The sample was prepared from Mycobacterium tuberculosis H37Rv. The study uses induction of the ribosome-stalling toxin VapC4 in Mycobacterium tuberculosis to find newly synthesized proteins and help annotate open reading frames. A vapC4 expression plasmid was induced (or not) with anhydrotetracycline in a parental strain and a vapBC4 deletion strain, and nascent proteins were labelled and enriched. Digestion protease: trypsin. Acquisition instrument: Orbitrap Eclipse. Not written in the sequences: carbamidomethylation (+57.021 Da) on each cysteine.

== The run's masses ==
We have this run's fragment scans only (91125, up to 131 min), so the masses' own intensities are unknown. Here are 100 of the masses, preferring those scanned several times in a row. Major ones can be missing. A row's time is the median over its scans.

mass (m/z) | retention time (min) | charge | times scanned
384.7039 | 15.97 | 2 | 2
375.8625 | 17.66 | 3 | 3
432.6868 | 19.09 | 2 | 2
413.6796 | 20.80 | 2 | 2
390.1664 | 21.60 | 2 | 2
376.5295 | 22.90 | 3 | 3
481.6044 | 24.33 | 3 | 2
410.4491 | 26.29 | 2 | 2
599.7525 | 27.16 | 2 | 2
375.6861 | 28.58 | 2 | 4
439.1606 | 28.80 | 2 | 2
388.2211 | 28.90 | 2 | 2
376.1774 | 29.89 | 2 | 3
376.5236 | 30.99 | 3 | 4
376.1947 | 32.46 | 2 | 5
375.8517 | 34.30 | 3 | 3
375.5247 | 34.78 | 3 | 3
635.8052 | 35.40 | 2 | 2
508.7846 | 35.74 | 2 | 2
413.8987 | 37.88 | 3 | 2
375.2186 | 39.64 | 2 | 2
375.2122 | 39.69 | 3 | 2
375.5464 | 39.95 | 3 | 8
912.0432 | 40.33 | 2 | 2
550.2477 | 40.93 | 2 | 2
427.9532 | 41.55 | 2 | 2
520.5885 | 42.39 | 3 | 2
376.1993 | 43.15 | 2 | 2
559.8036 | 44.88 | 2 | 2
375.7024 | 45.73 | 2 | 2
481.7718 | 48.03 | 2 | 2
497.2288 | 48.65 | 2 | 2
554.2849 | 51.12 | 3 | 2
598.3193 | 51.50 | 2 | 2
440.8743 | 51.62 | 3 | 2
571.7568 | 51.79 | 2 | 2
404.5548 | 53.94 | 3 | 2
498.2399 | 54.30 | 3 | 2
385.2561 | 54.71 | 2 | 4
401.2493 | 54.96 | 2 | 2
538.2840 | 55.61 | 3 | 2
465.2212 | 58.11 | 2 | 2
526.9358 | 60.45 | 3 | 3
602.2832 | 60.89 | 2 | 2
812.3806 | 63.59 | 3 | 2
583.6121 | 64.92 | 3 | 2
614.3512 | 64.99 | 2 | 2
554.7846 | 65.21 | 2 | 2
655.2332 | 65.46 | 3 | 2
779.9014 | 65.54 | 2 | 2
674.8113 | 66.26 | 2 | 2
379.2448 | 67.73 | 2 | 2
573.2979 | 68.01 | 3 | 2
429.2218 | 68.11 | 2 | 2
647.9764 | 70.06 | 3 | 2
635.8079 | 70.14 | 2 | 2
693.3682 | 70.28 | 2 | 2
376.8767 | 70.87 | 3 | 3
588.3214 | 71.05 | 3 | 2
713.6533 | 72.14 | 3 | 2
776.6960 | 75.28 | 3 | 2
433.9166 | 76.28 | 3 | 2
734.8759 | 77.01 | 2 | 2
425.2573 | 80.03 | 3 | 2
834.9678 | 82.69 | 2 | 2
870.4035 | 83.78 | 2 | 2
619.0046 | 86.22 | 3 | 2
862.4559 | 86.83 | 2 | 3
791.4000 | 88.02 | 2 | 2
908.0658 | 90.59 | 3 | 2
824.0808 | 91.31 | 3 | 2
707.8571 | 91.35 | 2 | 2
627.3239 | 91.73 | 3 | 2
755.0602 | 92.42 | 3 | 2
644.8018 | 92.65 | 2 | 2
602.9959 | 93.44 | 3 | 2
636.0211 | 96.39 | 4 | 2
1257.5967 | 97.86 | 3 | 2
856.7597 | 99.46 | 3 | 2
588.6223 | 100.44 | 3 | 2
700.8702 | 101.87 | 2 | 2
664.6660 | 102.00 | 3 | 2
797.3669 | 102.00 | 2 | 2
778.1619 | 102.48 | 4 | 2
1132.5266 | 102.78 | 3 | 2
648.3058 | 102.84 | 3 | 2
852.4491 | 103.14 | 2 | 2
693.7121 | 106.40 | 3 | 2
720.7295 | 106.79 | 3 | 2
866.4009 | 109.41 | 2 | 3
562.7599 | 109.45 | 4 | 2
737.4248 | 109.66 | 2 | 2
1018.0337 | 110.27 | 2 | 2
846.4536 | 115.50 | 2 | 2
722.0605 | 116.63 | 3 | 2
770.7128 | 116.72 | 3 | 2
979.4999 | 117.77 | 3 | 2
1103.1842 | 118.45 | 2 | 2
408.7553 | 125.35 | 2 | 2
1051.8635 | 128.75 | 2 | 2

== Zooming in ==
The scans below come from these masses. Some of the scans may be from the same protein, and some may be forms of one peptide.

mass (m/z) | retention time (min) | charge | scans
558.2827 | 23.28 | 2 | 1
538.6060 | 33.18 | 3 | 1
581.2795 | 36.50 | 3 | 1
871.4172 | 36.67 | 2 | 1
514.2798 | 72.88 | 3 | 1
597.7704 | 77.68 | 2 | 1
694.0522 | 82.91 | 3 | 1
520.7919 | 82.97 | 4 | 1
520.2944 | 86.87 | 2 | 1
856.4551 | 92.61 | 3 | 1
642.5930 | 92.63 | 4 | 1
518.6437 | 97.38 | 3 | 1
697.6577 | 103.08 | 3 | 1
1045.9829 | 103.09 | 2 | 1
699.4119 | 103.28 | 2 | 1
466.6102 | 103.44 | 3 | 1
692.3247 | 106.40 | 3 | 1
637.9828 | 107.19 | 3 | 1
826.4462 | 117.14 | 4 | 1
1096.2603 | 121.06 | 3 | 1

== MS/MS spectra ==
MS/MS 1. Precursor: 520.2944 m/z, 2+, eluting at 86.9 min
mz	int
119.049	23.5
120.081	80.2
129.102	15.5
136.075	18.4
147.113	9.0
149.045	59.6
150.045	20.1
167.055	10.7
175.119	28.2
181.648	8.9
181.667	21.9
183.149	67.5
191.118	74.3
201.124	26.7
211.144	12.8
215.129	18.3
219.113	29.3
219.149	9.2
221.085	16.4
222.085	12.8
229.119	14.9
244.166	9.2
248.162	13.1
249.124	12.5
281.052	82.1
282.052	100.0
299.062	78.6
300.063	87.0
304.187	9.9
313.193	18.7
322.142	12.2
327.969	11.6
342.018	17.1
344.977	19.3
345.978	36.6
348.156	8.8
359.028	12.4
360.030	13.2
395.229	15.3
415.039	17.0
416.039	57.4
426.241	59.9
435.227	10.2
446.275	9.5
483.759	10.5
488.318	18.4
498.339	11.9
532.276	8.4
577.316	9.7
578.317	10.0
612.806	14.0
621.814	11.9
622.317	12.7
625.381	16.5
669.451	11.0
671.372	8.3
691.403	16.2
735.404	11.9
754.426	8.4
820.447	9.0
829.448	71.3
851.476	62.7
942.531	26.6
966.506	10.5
Matches:
#1 PLSAYLFTK [90%]
Source protein: Aldehyde dehydrogenase (Rv0147, P96824)
What each peak is:
120.08  F immonium
129.10  y1-H2O
136.08  Y immonium
147.11  y1
183.15  a2
211.14  b2
248.16  y2
322.14  int SAY
395.23  y3
435.23  int LSAY
532.28  b5
671.37  y5
829.45  y7
942.53  y8

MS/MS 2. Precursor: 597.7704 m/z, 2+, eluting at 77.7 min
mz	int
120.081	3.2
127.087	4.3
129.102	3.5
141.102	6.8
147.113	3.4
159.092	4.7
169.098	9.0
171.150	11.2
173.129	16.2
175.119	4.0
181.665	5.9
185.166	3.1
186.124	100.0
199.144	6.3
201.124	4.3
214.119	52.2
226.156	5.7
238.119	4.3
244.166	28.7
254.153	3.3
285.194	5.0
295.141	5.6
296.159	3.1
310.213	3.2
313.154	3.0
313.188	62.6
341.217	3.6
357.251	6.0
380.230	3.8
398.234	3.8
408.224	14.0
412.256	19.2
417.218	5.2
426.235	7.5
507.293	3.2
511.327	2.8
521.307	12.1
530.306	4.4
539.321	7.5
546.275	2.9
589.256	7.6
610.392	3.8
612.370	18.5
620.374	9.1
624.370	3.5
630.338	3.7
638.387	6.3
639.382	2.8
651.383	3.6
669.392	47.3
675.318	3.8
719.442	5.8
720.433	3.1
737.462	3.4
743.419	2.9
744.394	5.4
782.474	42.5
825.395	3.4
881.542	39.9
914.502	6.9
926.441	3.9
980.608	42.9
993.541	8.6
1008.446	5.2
Matches:
#1 WGFEEFSHR [90%]
Source protein: Aldehyde dehydrogenase (Rv0147, P96824)
What each peak is:
120.08  F immonium
159.09  W immonium
175.12  y1
546.28  y4
589.26  parent-NH3^2
675.32  y5
1008.45  y8
Likely interfering peptide: NVVVLGPGTIPK/2 at m/z 597.37, with y1 147.11, b2 214.12, y2 244.17, b3 313.19, y3 357.25, b4 412.26, y6 612.37, y7 669.39, y8 782.47, y9 881.54, y10 980.61

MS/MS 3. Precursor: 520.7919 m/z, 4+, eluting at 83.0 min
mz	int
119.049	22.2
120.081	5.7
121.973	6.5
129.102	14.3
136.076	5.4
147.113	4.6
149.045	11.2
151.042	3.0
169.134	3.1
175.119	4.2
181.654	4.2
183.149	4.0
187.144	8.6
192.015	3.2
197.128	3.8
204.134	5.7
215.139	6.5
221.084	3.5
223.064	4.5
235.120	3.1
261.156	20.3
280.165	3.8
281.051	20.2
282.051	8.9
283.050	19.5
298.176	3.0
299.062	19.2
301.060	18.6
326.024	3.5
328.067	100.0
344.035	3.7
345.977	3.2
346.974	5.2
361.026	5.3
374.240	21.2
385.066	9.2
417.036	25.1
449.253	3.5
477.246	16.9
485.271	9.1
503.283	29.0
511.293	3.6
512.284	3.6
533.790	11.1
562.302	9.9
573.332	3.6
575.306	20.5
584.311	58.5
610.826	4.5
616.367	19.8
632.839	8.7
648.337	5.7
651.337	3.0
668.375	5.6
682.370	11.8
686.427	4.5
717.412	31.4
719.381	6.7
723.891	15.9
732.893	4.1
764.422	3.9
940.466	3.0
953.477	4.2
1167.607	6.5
Matches:
#1 KVYEGAAPHLTPVTLELGGK [99%]
Source protein: Aldehyde dehydrogenase (Rv0147, P96824)
What each peak is:
129.10  y1-H2O
136.08  Y immonium
147.11  y1
169.13  int PV-CO
187.14  int LT-CO
197.13  int PV
204.13  y2
215.14  int LT
235.12  int PH
261.16  y3
280.17  int TPV-H2O
298.18  int TPV
374.24  y4
449.25  int PHLT
477.25  b9^2
485.27  y5-H2O
503.28  y5
533.79  b10^2
575.31  b11-H2O^2
584.31  b11^2
616.37  y6
632.84  b12^2
648.34  b6
682.37  b13^2
717.41  y7
723.89  b14-H2O^2
732.89  b14^2
953.48  b9
1167.61  b11

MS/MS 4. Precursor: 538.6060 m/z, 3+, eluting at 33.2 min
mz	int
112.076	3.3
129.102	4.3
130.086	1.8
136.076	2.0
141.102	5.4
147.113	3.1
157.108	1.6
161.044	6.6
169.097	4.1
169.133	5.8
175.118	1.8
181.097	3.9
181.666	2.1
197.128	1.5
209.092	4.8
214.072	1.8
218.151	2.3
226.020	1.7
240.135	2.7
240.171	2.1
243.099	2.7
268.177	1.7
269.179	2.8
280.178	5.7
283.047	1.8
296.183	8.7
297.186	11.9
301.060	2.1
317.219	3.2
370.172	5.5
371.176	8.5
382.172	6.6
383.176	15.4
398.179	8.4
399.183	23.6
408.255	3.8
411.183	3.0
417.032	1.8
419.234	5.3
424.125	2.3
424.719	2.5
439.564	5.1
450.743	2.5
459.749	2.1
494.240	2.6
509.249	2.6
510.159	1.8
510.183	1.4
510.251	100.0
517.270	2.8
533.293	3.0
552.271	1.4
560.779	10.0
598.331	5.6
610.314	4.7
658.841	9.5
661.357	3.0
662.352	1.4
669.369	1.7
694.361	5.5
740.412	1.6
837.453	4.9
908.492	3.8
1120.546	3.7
Matches:
#1 EPAPVSDEKQTDVAK [99%]
Source protein: Aldehyde dehydrogenase (Rv0147, P96824)
What each peak is:
129.10  y1-H2O
130.09  y1-NH3
147.11  y1
209.09  b2-H2O
218.15  y2
317.22  y3
439.56  y12^3
450.74  y8-H2O^2
459.75  y8^2
517.27  y9^2
533.29  y5
552.27  y10-NH3^2
560.78  y10^2
610.31  y11^2
658.84  y12^2
661.36  y6
694.36  y13^2
1120.55  y10

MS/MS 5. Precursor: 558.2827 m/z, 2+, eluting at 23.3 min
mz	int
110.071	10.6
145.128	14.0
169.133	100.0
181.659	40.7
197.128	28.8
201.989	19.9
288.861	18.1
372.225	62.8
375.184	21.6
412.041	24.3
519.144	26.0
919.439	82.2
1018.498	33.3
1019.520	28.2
Matches:
#1 PVEETSTPQK [90%]
Source protein: UPF0167 protein Rv2295 (Rv2295, P9WFL7)
What each peak is:
169.13  a2
197.13  b2
372.23  y3
919.44  y8
1018.50  y9

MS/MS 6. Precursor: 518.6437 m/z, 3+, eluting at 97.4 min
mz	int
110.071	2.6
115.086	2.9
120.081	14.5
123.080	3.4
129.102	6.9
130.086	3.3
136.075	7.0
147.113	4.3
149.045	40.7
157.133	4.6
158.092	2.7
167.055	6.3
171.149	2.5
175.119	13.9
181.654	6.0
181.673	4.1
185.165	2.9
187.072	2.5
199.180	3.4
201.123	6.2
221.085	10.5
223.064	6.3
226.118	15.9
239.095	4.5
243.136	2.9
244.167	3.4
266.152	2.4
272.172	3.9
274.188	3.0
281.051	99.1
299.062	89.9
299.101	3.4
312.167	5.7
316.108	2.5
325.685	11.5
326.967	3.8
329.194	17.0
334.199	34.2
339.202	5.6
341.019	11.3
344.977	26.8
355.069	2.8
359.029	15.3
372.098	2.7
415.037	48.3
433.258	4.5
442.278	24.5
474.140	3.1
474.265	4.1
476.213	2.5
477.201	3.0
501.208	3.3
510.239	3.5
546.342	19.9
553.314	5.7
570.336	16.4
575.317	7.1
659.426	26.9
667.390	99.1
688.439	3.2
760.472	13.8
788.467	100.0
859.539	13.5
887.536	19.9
Matches:
#1 RYLLLEVPQLPGR [99%]
Source protein: Aldehyde dehydrogenase (Rv0147, P96824)
What each peak is:
136.08  Y immonium
158.09  y1-NH3
175.12  y1
226.12  int PQ
243.14  int LE
312.17  y3-NH3
325.69  y6-NH3^2
329.19  y3
334.20  y6^2
339.20  int PQL
433.26  b3
442.28  y4
546.34  b4
553.31  y5-NH3
570.34  y5
659.43  b5
667.39  y6
760.47  a6
788.47  b6
859.54  a7
887.54  b7

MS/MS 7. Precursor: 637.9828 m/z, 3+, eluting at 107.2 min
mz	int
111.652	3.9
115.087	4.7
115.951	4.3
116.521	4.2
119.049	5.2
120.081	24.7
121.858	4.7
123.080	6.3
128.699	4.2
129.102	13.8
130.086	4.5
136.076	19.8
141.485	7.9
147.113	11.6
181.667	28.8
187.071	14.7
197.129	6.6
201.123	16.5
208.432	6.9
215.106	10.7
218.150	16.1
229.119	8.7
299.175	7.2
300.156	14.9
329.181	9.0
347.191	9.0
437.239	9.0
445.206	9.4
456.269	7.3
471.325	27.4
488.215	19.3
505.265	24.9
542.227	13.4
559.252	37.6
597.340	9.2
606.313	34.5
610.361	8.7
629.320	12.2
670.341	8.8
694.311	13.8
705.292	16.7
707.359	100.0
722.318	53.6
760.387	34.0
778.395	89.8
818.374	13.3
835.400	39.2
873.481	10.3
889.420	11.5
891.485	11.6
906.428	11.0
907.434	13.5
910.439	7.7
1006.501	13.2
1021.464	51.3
Matches:
#1 NPFEAYLADIATTSAEAK [99%]
Source protein: Aldehyde dehydrogenase (Rv0147, P96824)
What each peak is:
120.08  F immonium
129.10  y1-H2O
130.09  y1-NH3
136.08  Y immonium
147.11  y1
187.07  int AD
201.12  y2-NH3
218.15  y2
229.12  int DI
300.16  int LAD
329.18  y3-H2O
347.19  y3
437.24  y9-H2O^2
445.21  int PFEA
488.22  b4
505.27  y5
542.23  b5-NH3
559.25  b5
606.31  y6
705.29  b6-NH3
707.36  y7
722.32  b6
760.39  y8-H2O
778.40  y8
818.37  b7-NH3
835.40  b7
873.48  y9-H2O
889.42  b8-NH3
891.49  y9
906.43  b8
1006.50  y10
1021.46  b9

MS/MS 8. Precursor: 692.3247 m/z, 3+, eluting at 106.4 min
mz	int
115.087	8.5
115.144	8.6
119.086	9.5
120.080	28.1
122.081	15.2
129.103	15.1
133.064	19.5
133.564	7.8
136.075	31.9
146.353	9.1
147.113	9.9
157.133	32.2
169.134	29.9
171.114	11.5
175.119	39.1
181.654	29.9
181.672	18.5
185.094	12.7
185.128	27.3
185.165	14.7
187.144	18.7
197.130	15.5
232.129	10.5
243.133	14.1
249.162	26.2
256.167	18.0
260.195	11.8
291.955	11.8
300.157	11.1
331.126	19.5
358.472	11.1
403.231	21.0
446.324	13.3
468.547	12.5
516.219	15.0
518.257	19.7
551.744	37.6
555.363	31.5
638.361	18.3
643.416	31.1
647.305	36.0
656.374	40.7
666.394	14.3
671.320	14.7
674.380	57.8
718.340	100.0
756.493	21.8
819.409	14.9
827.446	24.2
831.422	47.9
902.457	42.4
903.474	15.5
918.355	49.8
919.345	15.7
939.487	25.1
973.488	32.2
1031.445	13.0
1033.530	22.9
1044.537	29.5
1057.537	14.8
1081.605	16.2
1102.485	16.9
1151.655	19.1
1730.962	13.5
Matches:
#1 LMDENEDAIAAALAEDLDR [99%]
Source protein: Aldehyde dehydrogenase (Rv0147, P96824)
What each peak is:
175.12  y1
256.17  int AIA
300.16  int DAI
403.23  y3
518.26  y4
647.31  y5
718.34  y6
831.42  y7
902.46  y8
918.36  b8
973.49  y9
1031.45  b9
1044.54  y10
1102.49  b10

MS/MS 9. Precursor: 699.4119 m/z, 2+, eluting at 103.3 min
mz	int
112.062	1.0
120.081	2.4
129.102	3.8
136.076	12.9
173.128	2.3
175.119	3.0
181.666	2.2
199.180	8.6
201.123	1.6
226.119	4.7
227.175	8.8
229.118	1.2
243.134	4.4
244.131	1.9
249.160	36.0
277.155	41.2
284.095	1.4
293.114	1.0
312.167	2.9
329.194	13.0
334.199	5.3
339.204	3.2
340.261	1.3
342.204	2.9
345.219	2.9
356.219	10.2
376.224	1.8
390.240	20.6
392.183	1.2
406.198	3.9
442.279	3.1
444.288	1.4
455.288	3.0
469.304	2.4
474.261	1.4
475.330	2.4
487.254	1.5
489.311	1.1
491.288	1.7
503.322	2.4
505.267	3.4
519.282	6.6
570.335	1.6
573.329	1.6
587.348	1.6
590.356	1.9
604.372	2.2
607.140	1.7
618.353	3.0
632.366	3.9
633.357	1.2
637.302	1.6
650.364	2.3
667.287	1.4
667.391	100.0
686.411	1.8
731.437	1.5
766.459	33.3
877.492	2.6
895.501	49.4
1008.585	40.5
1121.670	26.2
Against scan 6, the neutral mass is about 156.10 Da lighter. Recurring here: scan 6's y1, y3, y4, y5, y6 and y6^2. Shifted by that mass: scan 6's b3 to 277.16 (b2 here), b4 to 390.24 (b3 here), b5 to 503.32 (b4 here), b6 to 632.37 (b5 here), b7 to 731.44 (b6 here).
Matches:
#1 YLLLEVPQLPGR [99%]
Source protein: Aldehyde dehydrogenase (Rv0147, P96824)
What each peak is:
136.08  Y immonium
175.12  y1
199.18  int LL-CO
201.12  int EV-CO
226.12  int PQ
227.18  int LL
229.12  int EV
243.13  int LE
249.16  a2
277.16  b2
312.17  y3-NH3
329.19  y3
334.20  y6^2
339.20  int PQL
340.26  int LLL
342.20  int LEV
356.22  int LLE
390.24  b3
442.28  y4
455.29  int LLEV
469.30  int LLLE
475.33  a4
503.32  b4
570.34  y5
604.37  a5
632.37  b5
650.36  y6-NH3
667.39  y6
731.44  b6
766.46  y7
877.49  y8-H2O
895.50  y8
1008.59  y9
1121.67  y10

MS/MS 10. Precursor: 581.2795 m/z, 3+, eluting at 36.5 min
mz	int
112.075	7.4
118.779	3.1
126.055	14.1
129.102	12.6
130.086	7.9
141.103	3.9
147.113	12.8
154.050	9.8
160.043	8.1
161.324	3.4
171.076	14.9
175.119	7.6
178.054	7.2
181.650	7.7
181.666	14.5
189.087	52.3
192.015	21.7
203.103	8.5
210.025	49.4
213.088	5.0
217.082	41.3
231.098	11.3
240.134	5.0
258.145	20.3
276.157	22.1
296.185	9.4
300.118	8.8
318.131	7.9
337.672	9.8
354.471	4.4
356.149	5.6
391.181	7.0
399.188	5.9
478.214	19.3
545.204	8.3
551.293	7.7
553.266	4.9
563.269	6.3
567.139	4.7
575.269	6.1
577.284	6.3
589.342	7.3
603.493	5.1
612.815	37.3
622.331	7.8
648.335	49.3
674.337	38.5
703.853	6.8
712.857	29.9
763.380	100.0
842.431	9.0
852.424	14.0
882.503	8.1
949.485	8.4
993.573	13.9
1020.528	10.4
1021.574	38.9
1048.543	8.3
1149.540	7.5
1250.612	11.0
Matches:
#1 SETEAPREPAPVSDEK [99%]
Source protein: Aldehyde dehydrogenase (Rv0147, P96824)
What each peak is:
129.10  y1-H2O
130.09  y1-NH3
147.11  y1
189.09  a2
217.08  b2
231.10  y4-NH3^2
258.15  y2-H2O
276.16  y2
300.12  b3-H2O
318.13  b3
337.67  y6^2
391.18  y3
399.19  int TEAP
478.21  y4
551.29  int PREPA
577.28  y5
612.82  y11^2
648.34  y12^2
674.34  y6
703.85  y13-H2O^2
712.86  y13^2
763.38  y14^2
842.43  y8

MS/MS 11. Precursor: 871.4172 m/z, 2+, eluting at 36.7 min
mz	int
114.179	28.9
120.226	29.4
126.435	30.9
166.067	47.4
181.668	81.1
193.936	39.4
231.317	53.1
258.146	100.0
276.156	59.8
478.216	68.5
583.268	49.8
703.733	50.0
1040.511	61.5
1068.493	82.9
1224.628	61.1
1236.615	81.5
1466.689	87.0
Matches:
#1 SETEAPREPAPVSDEK [90%]
Source protein: Aldehyde dehydrogenase (Rv0147, P96824)
What each peak is:
258.15  y2-H2O
276.16  y2
478.22  y4
583.27  b11^2
1040.51  a10
1068.49  b10
1224.63  y11
1466.69  b14

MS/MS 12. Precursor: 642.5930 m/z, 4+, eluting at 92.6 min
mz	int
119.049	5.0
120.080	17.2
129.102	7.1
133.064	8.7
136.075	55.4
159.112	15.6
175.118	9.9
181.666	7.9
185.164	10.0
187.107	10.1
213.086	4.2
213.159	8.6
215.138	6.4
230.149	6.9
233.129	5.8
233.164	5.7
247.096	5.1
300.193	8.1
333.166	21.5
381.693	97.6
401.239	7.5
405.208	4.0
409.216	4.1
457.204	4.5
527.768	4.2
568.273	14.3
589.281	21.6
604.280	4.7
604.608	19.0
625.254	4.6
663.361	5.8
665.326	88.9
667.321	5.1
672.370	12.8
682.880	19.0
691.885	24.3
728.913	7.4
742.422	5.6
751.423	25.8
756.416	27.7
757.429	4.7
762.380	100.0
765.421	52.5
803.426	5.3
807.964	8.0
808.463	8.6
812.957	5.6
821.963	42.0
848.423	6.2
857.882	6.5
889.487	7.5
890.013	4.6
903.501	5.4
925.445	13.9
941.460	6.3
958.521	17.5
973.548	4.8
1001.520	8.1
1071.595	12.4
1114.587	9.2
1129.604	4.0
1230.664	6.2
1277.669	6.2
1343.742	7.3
Matches:
#1 SVLTKPTRPDLSSFIYPPYTER [99%]
Source protein: Aldehyde dehydrogenase (Rv0147, P96824)
What each peak is:
120.08  F immonium
136.08  Y immonium
159.11  a2
175.12  y1
185.16  int VL-CO
187.11  b2
213.09  int PD
213.16  int VL
215.14  int LT
230.15  int TK
300.19  b3
333.17  y5^2
381.69  y6^2
401.24  b4
405.21  y3
568.27  y4
665.33  y5
682.88  b13-H2O^2
691.89  b13^2
756.42  b14-H2O^2
762.38  y6
765.42  b14^2
812.96  b15-H2O^2
821.96  b15^2
903.50  b16^2
925.45  y7

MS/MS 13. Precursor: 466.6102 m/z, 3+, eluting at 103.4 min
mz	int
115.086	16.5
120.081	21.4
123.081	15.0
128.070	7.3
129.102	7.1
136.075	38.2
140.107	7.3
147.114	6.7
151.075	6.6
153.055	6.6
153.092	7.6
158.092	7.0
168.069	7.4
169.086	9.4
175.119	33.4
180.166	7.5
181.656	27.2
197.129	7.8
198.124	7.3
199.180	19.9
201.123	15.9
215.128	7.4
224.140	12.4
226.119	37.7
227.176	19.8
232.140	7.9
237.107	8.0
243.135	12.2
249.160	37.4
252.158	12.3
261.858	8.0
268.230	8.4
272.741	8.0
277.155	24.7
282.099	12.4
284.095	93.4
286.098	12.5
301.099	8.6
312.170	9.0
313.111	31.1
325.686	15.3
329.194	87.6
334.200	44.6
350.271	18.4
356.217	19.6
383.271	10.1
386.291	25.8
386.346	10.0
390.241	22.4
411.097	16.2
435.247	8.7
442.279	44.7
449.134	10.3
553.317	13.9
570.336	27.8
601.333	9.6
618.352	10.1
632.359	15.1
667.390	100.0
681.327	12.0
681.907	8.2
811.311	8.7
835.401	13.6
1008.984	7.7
The same neutral mass as scan 9, at another charge and at about the same time. Shared peaks include scan 9's b3, b5, y1, y3, y4, y5, y6 and y6^2.
Matches:
#1 YLLLEVPQLPGR [99%]
Source protein: Aldehyde dehydrogenase (Rv0147, P96824)
What each peak is:
136.08  Y immonium
158.09  y1-NH3
175.12  y1
197.13  int VP
198.12  int PQ-CO
199.18  int LL-CO
226.12  int PQ
227.18  int LL
232.14  y2
243.14  int LE
249.16  a2
277.16  b2
312.17  y3-NH3
325.69  y6-NH3^2
329.19  y3
334.20  y6^2
356.22  int LLE
390.24  b3
442.28  y4
553.32  y5-NH3
570.34  y5
632.36  b5
667.39  y6

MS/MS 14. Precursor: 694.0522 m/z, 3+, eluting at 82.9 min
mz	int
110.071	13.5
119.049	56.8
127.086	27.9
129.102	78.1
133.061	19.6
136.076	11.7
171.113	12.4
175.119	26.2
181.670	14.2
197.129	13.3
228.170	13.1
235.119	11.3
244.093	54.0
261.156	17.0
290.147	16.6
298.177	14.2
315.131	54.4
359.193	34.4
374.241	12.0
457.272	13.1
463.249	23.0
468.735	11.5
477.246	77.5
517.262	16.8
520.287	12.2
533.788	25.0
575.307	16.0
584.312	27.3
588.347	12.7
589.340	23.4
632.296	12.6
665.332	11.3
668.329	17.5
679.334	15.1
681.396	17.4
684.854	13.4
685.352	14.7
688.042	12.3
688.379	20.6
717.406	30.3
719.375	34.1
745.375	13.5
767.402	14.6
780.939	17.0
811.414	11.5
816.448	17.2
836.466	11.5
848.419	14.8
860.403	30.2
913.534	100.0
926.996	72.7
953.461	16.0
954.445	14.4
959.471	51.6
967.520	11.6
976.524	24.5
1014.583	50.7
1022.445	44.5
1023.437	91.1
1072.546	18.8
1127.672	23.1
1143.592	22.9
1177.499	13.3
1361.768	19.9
The same neutral mass as scan 3, in a different charge state and at about the same time. Recurring here: that scan's b9^2, b10^2, b11^2, y3, y4 and y7.
Matches:
#1 KVYEGAAPHLTPVTLELGGK [99%]
Source protein: Aldehyde dehydrogenase (Rv0147, P96824)
What each peak is:
110.07  H immonium
129.10  y1-H2O
136.08  Y immonium
171.11  int LG
197.13  int PV
228.17  b2
235.12  int PH
261.16  y3
298.18  int TPV
374.24  y4
457.27  y9^2
468.74  b9-NH3^2
477.25  b9^2
533.79  b10^2
575.31  b11-H2O^2
584.31  b11^2
681.40  y13^2
688.04  parent-H2O^3
688.38  parent-NH3^3
717.41  y7
719.38  b7
780.94  y16^2
836.47  y17-H2O^2
913.53  y9
927.00  y18^2
967.52  b19^2
976.52  y19^2
1014.58  y10
1127.67  y11
1361.77  y13

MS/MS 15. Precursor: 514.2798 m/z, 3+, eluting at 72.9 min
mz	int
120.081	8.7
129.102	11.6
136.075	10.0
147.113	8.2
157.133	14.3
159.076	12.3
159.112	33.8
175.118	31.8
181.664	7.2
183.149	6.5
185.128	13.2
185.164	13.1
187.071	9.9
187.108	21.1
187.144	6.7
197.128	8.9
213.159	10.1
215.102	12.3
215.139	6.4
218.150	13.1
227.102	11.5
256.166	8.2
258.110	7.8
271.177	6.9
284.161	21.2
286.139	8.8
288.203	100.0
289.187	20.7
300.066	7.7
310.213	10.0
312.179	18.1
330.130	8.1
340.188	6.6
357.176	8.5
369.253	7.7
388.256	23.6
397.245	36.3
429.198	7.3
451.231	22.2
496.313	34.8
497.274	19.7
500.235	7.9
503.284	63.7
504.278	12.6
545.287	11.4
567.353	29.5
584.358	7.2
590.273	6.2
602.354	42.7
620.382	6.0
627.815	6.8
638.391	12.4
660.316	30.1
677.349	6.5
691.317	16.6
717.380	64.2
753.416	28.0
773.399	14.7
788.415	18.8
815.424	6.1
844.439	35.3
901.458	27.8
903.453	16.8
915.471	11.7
Matches:
#1 SPVIVAADADVDVAAK [99%]
Source protein: Aldehyde dehydrogenase (Rv0147, P96824)
What each peak is:
129.10  y1-H2O
147.11  y1
218.15  y2
256.17  a3
258.11  int AAD
271.18  y3-H2O
284.16  b3
286.14  int ADV
289.19  y3
310.21  int PVI
330.13  int DVD
357.18  int VAAD
388.26  y4
397.25  b4
429.20  int DVDV
496.31  b5
503.28  y5
567.35  b6
602.35  y6
620.38  b7-H2O
638.39  b7
717.38  y7
753.42  b8
788.42  y8
903.45  y9
Likely interfering peptide: LAALDLCPR/2 at m/z 514.78, with y1 175.12, b2 185.13, b4 369.25, y4 545.29, y5 660.32, y6 773.40, y7 844.44, y8 915.47

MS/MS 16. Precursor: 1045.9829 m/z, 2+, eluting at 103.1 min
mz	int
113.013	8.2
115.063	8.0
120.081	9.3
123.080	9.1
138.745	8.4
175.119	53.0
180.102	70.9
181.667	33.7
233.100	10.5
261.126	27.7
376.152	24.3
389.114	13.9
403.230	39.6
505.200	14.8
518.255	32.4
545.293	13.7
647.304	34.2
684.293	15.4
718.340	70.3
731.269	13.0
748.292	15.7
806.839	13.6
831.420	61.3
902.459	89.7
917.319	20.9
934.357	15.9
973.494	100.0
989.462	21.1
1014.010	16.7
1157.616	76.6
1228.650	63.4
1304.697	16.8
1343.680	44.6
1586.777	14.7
Compared with scan 8, this peptide measures about 16.00 Da heavier. Shared peaks include scan 8's y1, y3, y4, y5, y6, y7, y8 and y9. Shifted by that mass: scan 8's b8 to 934.36.
Matches:
#1 LM[Oxidation]DENEDAIAAALAEDLDR [99%]
Source protein: Aldehyde dehydrogenase (Rv0147, P96824)
What each peak is:
175.12  y1
261.13  b2
376.15  b3
403.23  y3
505.20  b4
518.26  y4
647.30  y5
718.34  y6
748.29  b6
831.42  y7
902.46  y8
917.32  b8-NH3
934.36  b8
973.49  y9
1157.62  y11
1228.65  y12
1343.68  y13
1586.78  y15

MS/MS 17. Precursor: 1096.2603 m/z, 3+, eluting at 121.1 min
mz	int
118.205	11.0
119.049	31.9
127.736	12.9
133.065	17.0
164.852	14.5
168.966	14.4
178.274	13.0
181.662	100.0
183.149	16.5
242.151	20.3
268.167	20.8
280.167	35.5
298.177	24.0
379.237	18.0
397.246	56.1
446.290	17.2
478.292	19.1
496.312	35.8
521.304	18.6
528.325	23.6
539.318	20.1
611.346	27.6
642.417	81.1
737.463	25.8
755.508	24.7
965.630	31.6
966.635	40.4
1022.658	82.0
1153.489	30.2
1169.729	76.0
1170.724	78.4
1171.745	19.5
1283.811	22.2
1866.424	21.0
Matches:
#1 IQPTVVVDPDPDGPLMSNEIFGPILPVVTVK [90%]
Source protein: Aldehyde dehydrogenase (Rv0147, P96824)
What each peak is:
242.15  b2
268.17  int GPL
280.17  int PTV-H2O
298.18  int PTV
397.25  int PTVV
446.29  y4
496.31  int PTVVV
521.30  b5-H2O
539.32  b5
642.42  y6
737.46  b7
755.51  y7
965.63  y9
1022.66  y10
1169.73  y11
1170.72  y11+i

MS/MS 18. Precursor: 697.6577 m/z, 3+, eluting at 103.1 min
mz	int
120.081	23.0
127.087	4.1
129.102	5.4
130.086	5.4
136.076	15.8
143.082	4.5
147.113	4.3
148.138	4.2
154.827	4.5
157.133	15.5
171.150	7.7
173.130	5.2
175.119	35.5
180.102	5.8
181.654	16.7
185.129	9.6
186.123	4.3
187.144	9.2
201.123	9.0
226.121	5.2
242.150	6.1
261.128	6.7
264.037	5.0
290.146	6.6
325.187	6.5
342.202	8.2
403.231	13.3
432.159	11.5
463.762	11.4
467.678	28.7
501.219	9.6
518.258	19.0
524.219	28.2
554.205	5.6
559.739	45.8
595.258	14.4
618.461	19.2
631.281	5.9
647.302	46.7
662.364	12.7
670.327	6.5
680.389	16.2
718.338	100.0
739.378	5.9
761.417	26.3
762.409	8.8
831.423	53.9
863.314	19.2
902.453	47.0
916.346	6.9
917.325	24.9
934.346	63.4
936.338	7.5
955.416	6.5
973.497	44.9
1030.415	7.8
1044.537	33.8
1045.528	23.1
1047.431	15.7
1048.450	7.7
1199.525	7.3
Same neutral mass as scan 16, in a different charge state and at about the same time. Shared peaks include scan 16's y1, y3, y4, y5, y6, y7, y8 and y9.
Matches:
#1 LM[Oxidation]DENEDAIAAALAEDLDR [99%]
Source protein: Aldehyde dehydrogenase (Rv0147, P96824)
What each peak is:
143.08  int AA
157.13  int AI-CO
175.12  y1
185.13  int AI
261.13  b2
290.15  y2
403.23  y3
518.26  y4
647.30  y5
718.34  y6
831.42  y7
863.31  b7
902.45  y8
916.35  b8-H2O
917.33  b8-NH3
934.35  b8
973.50  y9
1044.54  y10
1047.43  b9

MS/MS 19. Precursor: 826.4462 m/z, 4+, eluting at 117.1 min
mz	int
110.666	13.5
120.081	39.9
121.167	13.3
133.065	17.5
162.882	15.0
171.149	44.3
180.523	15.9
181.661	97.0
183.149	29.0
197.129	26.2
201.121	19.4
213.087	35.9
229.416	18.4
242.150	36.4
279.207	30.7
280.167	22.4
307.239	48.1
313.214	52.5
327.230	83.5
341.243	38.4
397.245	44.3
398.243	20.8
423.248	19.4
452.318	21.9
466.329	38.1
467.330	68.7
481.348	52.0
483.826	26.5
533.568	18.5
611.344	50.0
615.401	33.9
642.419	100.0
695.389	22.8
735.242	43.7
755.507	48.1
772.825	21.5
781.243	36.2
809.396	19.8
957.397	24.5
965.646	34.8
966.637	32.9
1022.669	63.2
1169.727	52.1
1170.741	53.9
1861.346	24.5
Compared with scan 17, this peptide measures about 16.00 Da heavier. The peaks in common include that scan's b2, y6, y7, y9, y10 and y11.
Matches:
#1 IQPTVVVDPDPDGPLM[Oxidation]SNEIFGPILPVVTVK [60%]
#2 none of these [40%]
Source protein: Aldehyde dehydrogenase (Rv0147, P96824), if the peptide is right
What each peak is:
120.08  F immonium
242.15  b2
397.25  int PTVV
611.34  int PTVVVD
642.42  y6
755.51  y7
965.65  y9
1022.67  y10
1169.73  y11

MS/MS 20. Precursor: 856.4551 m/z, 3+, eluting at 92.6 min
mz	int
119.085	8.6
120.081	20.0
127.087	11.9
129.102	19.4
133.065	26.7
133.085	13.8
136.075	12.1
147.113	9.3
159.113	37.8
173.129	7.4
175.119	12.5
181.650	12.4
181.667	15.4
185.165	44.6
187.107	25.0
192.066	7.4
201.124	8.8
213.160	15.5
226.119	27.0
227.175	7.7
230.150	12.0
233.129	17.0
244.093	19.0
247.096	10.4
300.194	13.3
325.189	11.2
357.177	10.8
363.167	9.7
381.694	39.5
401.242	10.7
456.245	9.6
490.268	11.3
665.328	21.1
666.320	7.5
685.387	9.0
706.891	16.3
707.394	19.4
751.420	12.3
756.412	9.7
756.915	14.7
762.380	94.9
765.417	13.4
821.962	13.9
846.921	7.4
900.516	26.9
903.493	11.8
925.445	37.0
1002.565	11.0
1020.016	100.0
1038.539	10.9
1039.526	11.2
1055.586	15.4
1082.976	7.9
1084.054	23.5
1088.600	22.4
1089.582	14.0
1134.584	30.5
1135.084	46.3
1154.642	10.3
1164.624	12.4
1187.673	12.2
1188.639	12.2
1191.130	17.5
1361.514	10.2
Same neutral mass as scan 12, at another charge and at about the same time. Shared peaks include scan 12's b14^2, b15^2, b16^2, y1, y5, y6, y6^2 and y7.
Matches:
#1 SVLTKPTRPDLSSFIYPPYTER [90%]
Source protein: Aldehyde dehydrogenase (Rv0147, P96824)
What each peak is:
120.08  F immonium
136.08  Y immonium
159.11  a2
173.13  int LS-CO
175.12  y1
185.17  int VL-CO
187.11  b2
201.12  int LS
213.16  int VL
230.15  int TK
300.19  b3
381.69  y6^2
401.24  b4
665.33  y5
756.41  b14-H2O^2
756.92  b14-NH3^2
762.38  y6
765.42  b14^2
821.96  b15^2
903.49  b16^2
925.45  y7
1020.02  y17^2
1038.54  y8
1084.05  y18^2
1134.58  y19^2
1135.08  y19^2+i
1191.13  y20^2

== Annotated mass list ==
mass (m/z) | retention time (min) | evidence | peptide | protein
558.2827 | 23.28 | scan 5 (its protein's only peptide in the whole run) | PVEETSTPQK | Rv2295 (rests on one peptide)
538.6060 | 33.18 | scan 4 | EPAPVSDEKQTDVAK | Aldehyde dehydrogenase (P96824)
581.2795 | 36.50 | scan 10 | SETEAPREPAPVSDEK | Aldehyde dehydrogenase (P96824)
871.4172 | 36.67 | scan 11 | SETEAPREPAPVSDEK | Aldehyde dehydrogenase (P96824)
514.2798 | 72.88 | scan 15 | SPVIVAADADVDVAAK | Aldehyde dehydrogenase (P96824)
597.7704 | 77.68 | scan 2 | WGFEEFSHR | Aldehyde dehydrogenase (P96824)
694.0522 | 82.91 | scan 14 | KVYEGAAPHLTPVTLELGGK | Aldehyde dehydrogenase (P96824)
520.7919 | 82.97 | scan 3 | KVYEGAAPHLTPVTLELGGK | Aldehyde dehydrogenase (P96824)
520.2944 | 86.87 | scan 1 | PLSAYLFTK | Aldehyde dehydrogenase (P96824)
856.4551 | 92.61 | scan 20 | SVLTKPTRPDLSSFIYPPYTER | Aldehyde dehydrogenase (P96824)
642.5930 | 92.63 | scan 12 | SVLTKPTRPDLSSFIYPPYTER | Aldehyde dehydrogenase (P96824)
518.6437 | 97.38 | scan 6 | RYLLLEVPQLPGR | Aldehyde dehydrogenase (P96824)
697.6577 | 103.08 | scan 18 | LM[Oxidation]DENEDAIAAALAEDLDR | Aldehyde dehydrogenase (P96824)
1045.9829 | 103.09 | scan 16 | LM[Oxidation]DENEDAIAAALAEDLDR | Aldehyde dehydrogenase (P96824)
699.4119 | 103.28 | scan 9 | YLLLEVPQLPGR | Aldehyde dehydrogenase (P96824)
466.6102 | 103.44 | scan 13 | YLLLEVPQLPGR | Aldehyde dehydrogenase (P96824)
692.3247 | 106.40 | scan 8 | LMDENEDAIAAALAEDLDR | Aldehyde dehydrogenase (P96824)
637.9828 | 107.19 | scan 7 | NPFEAYLADIATTSAEAK | Aldehyde dehydrogenase (P96824)
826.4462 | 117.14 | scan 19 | IQPTVVVDPDPDGPLM[Oxidation]SNEIFGPILPVVTVK (uncertain) | Aldehyde dehydrogenase (P96824), if the peptide is right
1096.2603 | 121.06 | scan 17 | IQPTVVVDPDPDGPLMSNEIFGPILPVVTVK | Aldehyde dehydrogenase (P96824)

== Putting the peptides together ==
- Scans 1, 2, 3, 4, 6, 7, 8, 9, 10, 11, 12, 13, 14, 15, 16, 17, 18 and 20: 12 peptides of Aldehyde dehydrogenase (Rv0147, P96824). These scans cover residues 29-50, 80-116, 129-141, 239-274, 365-395, 410-418, 466-474 and 476-497 of its 506 residues. Scan 19 may belong here too.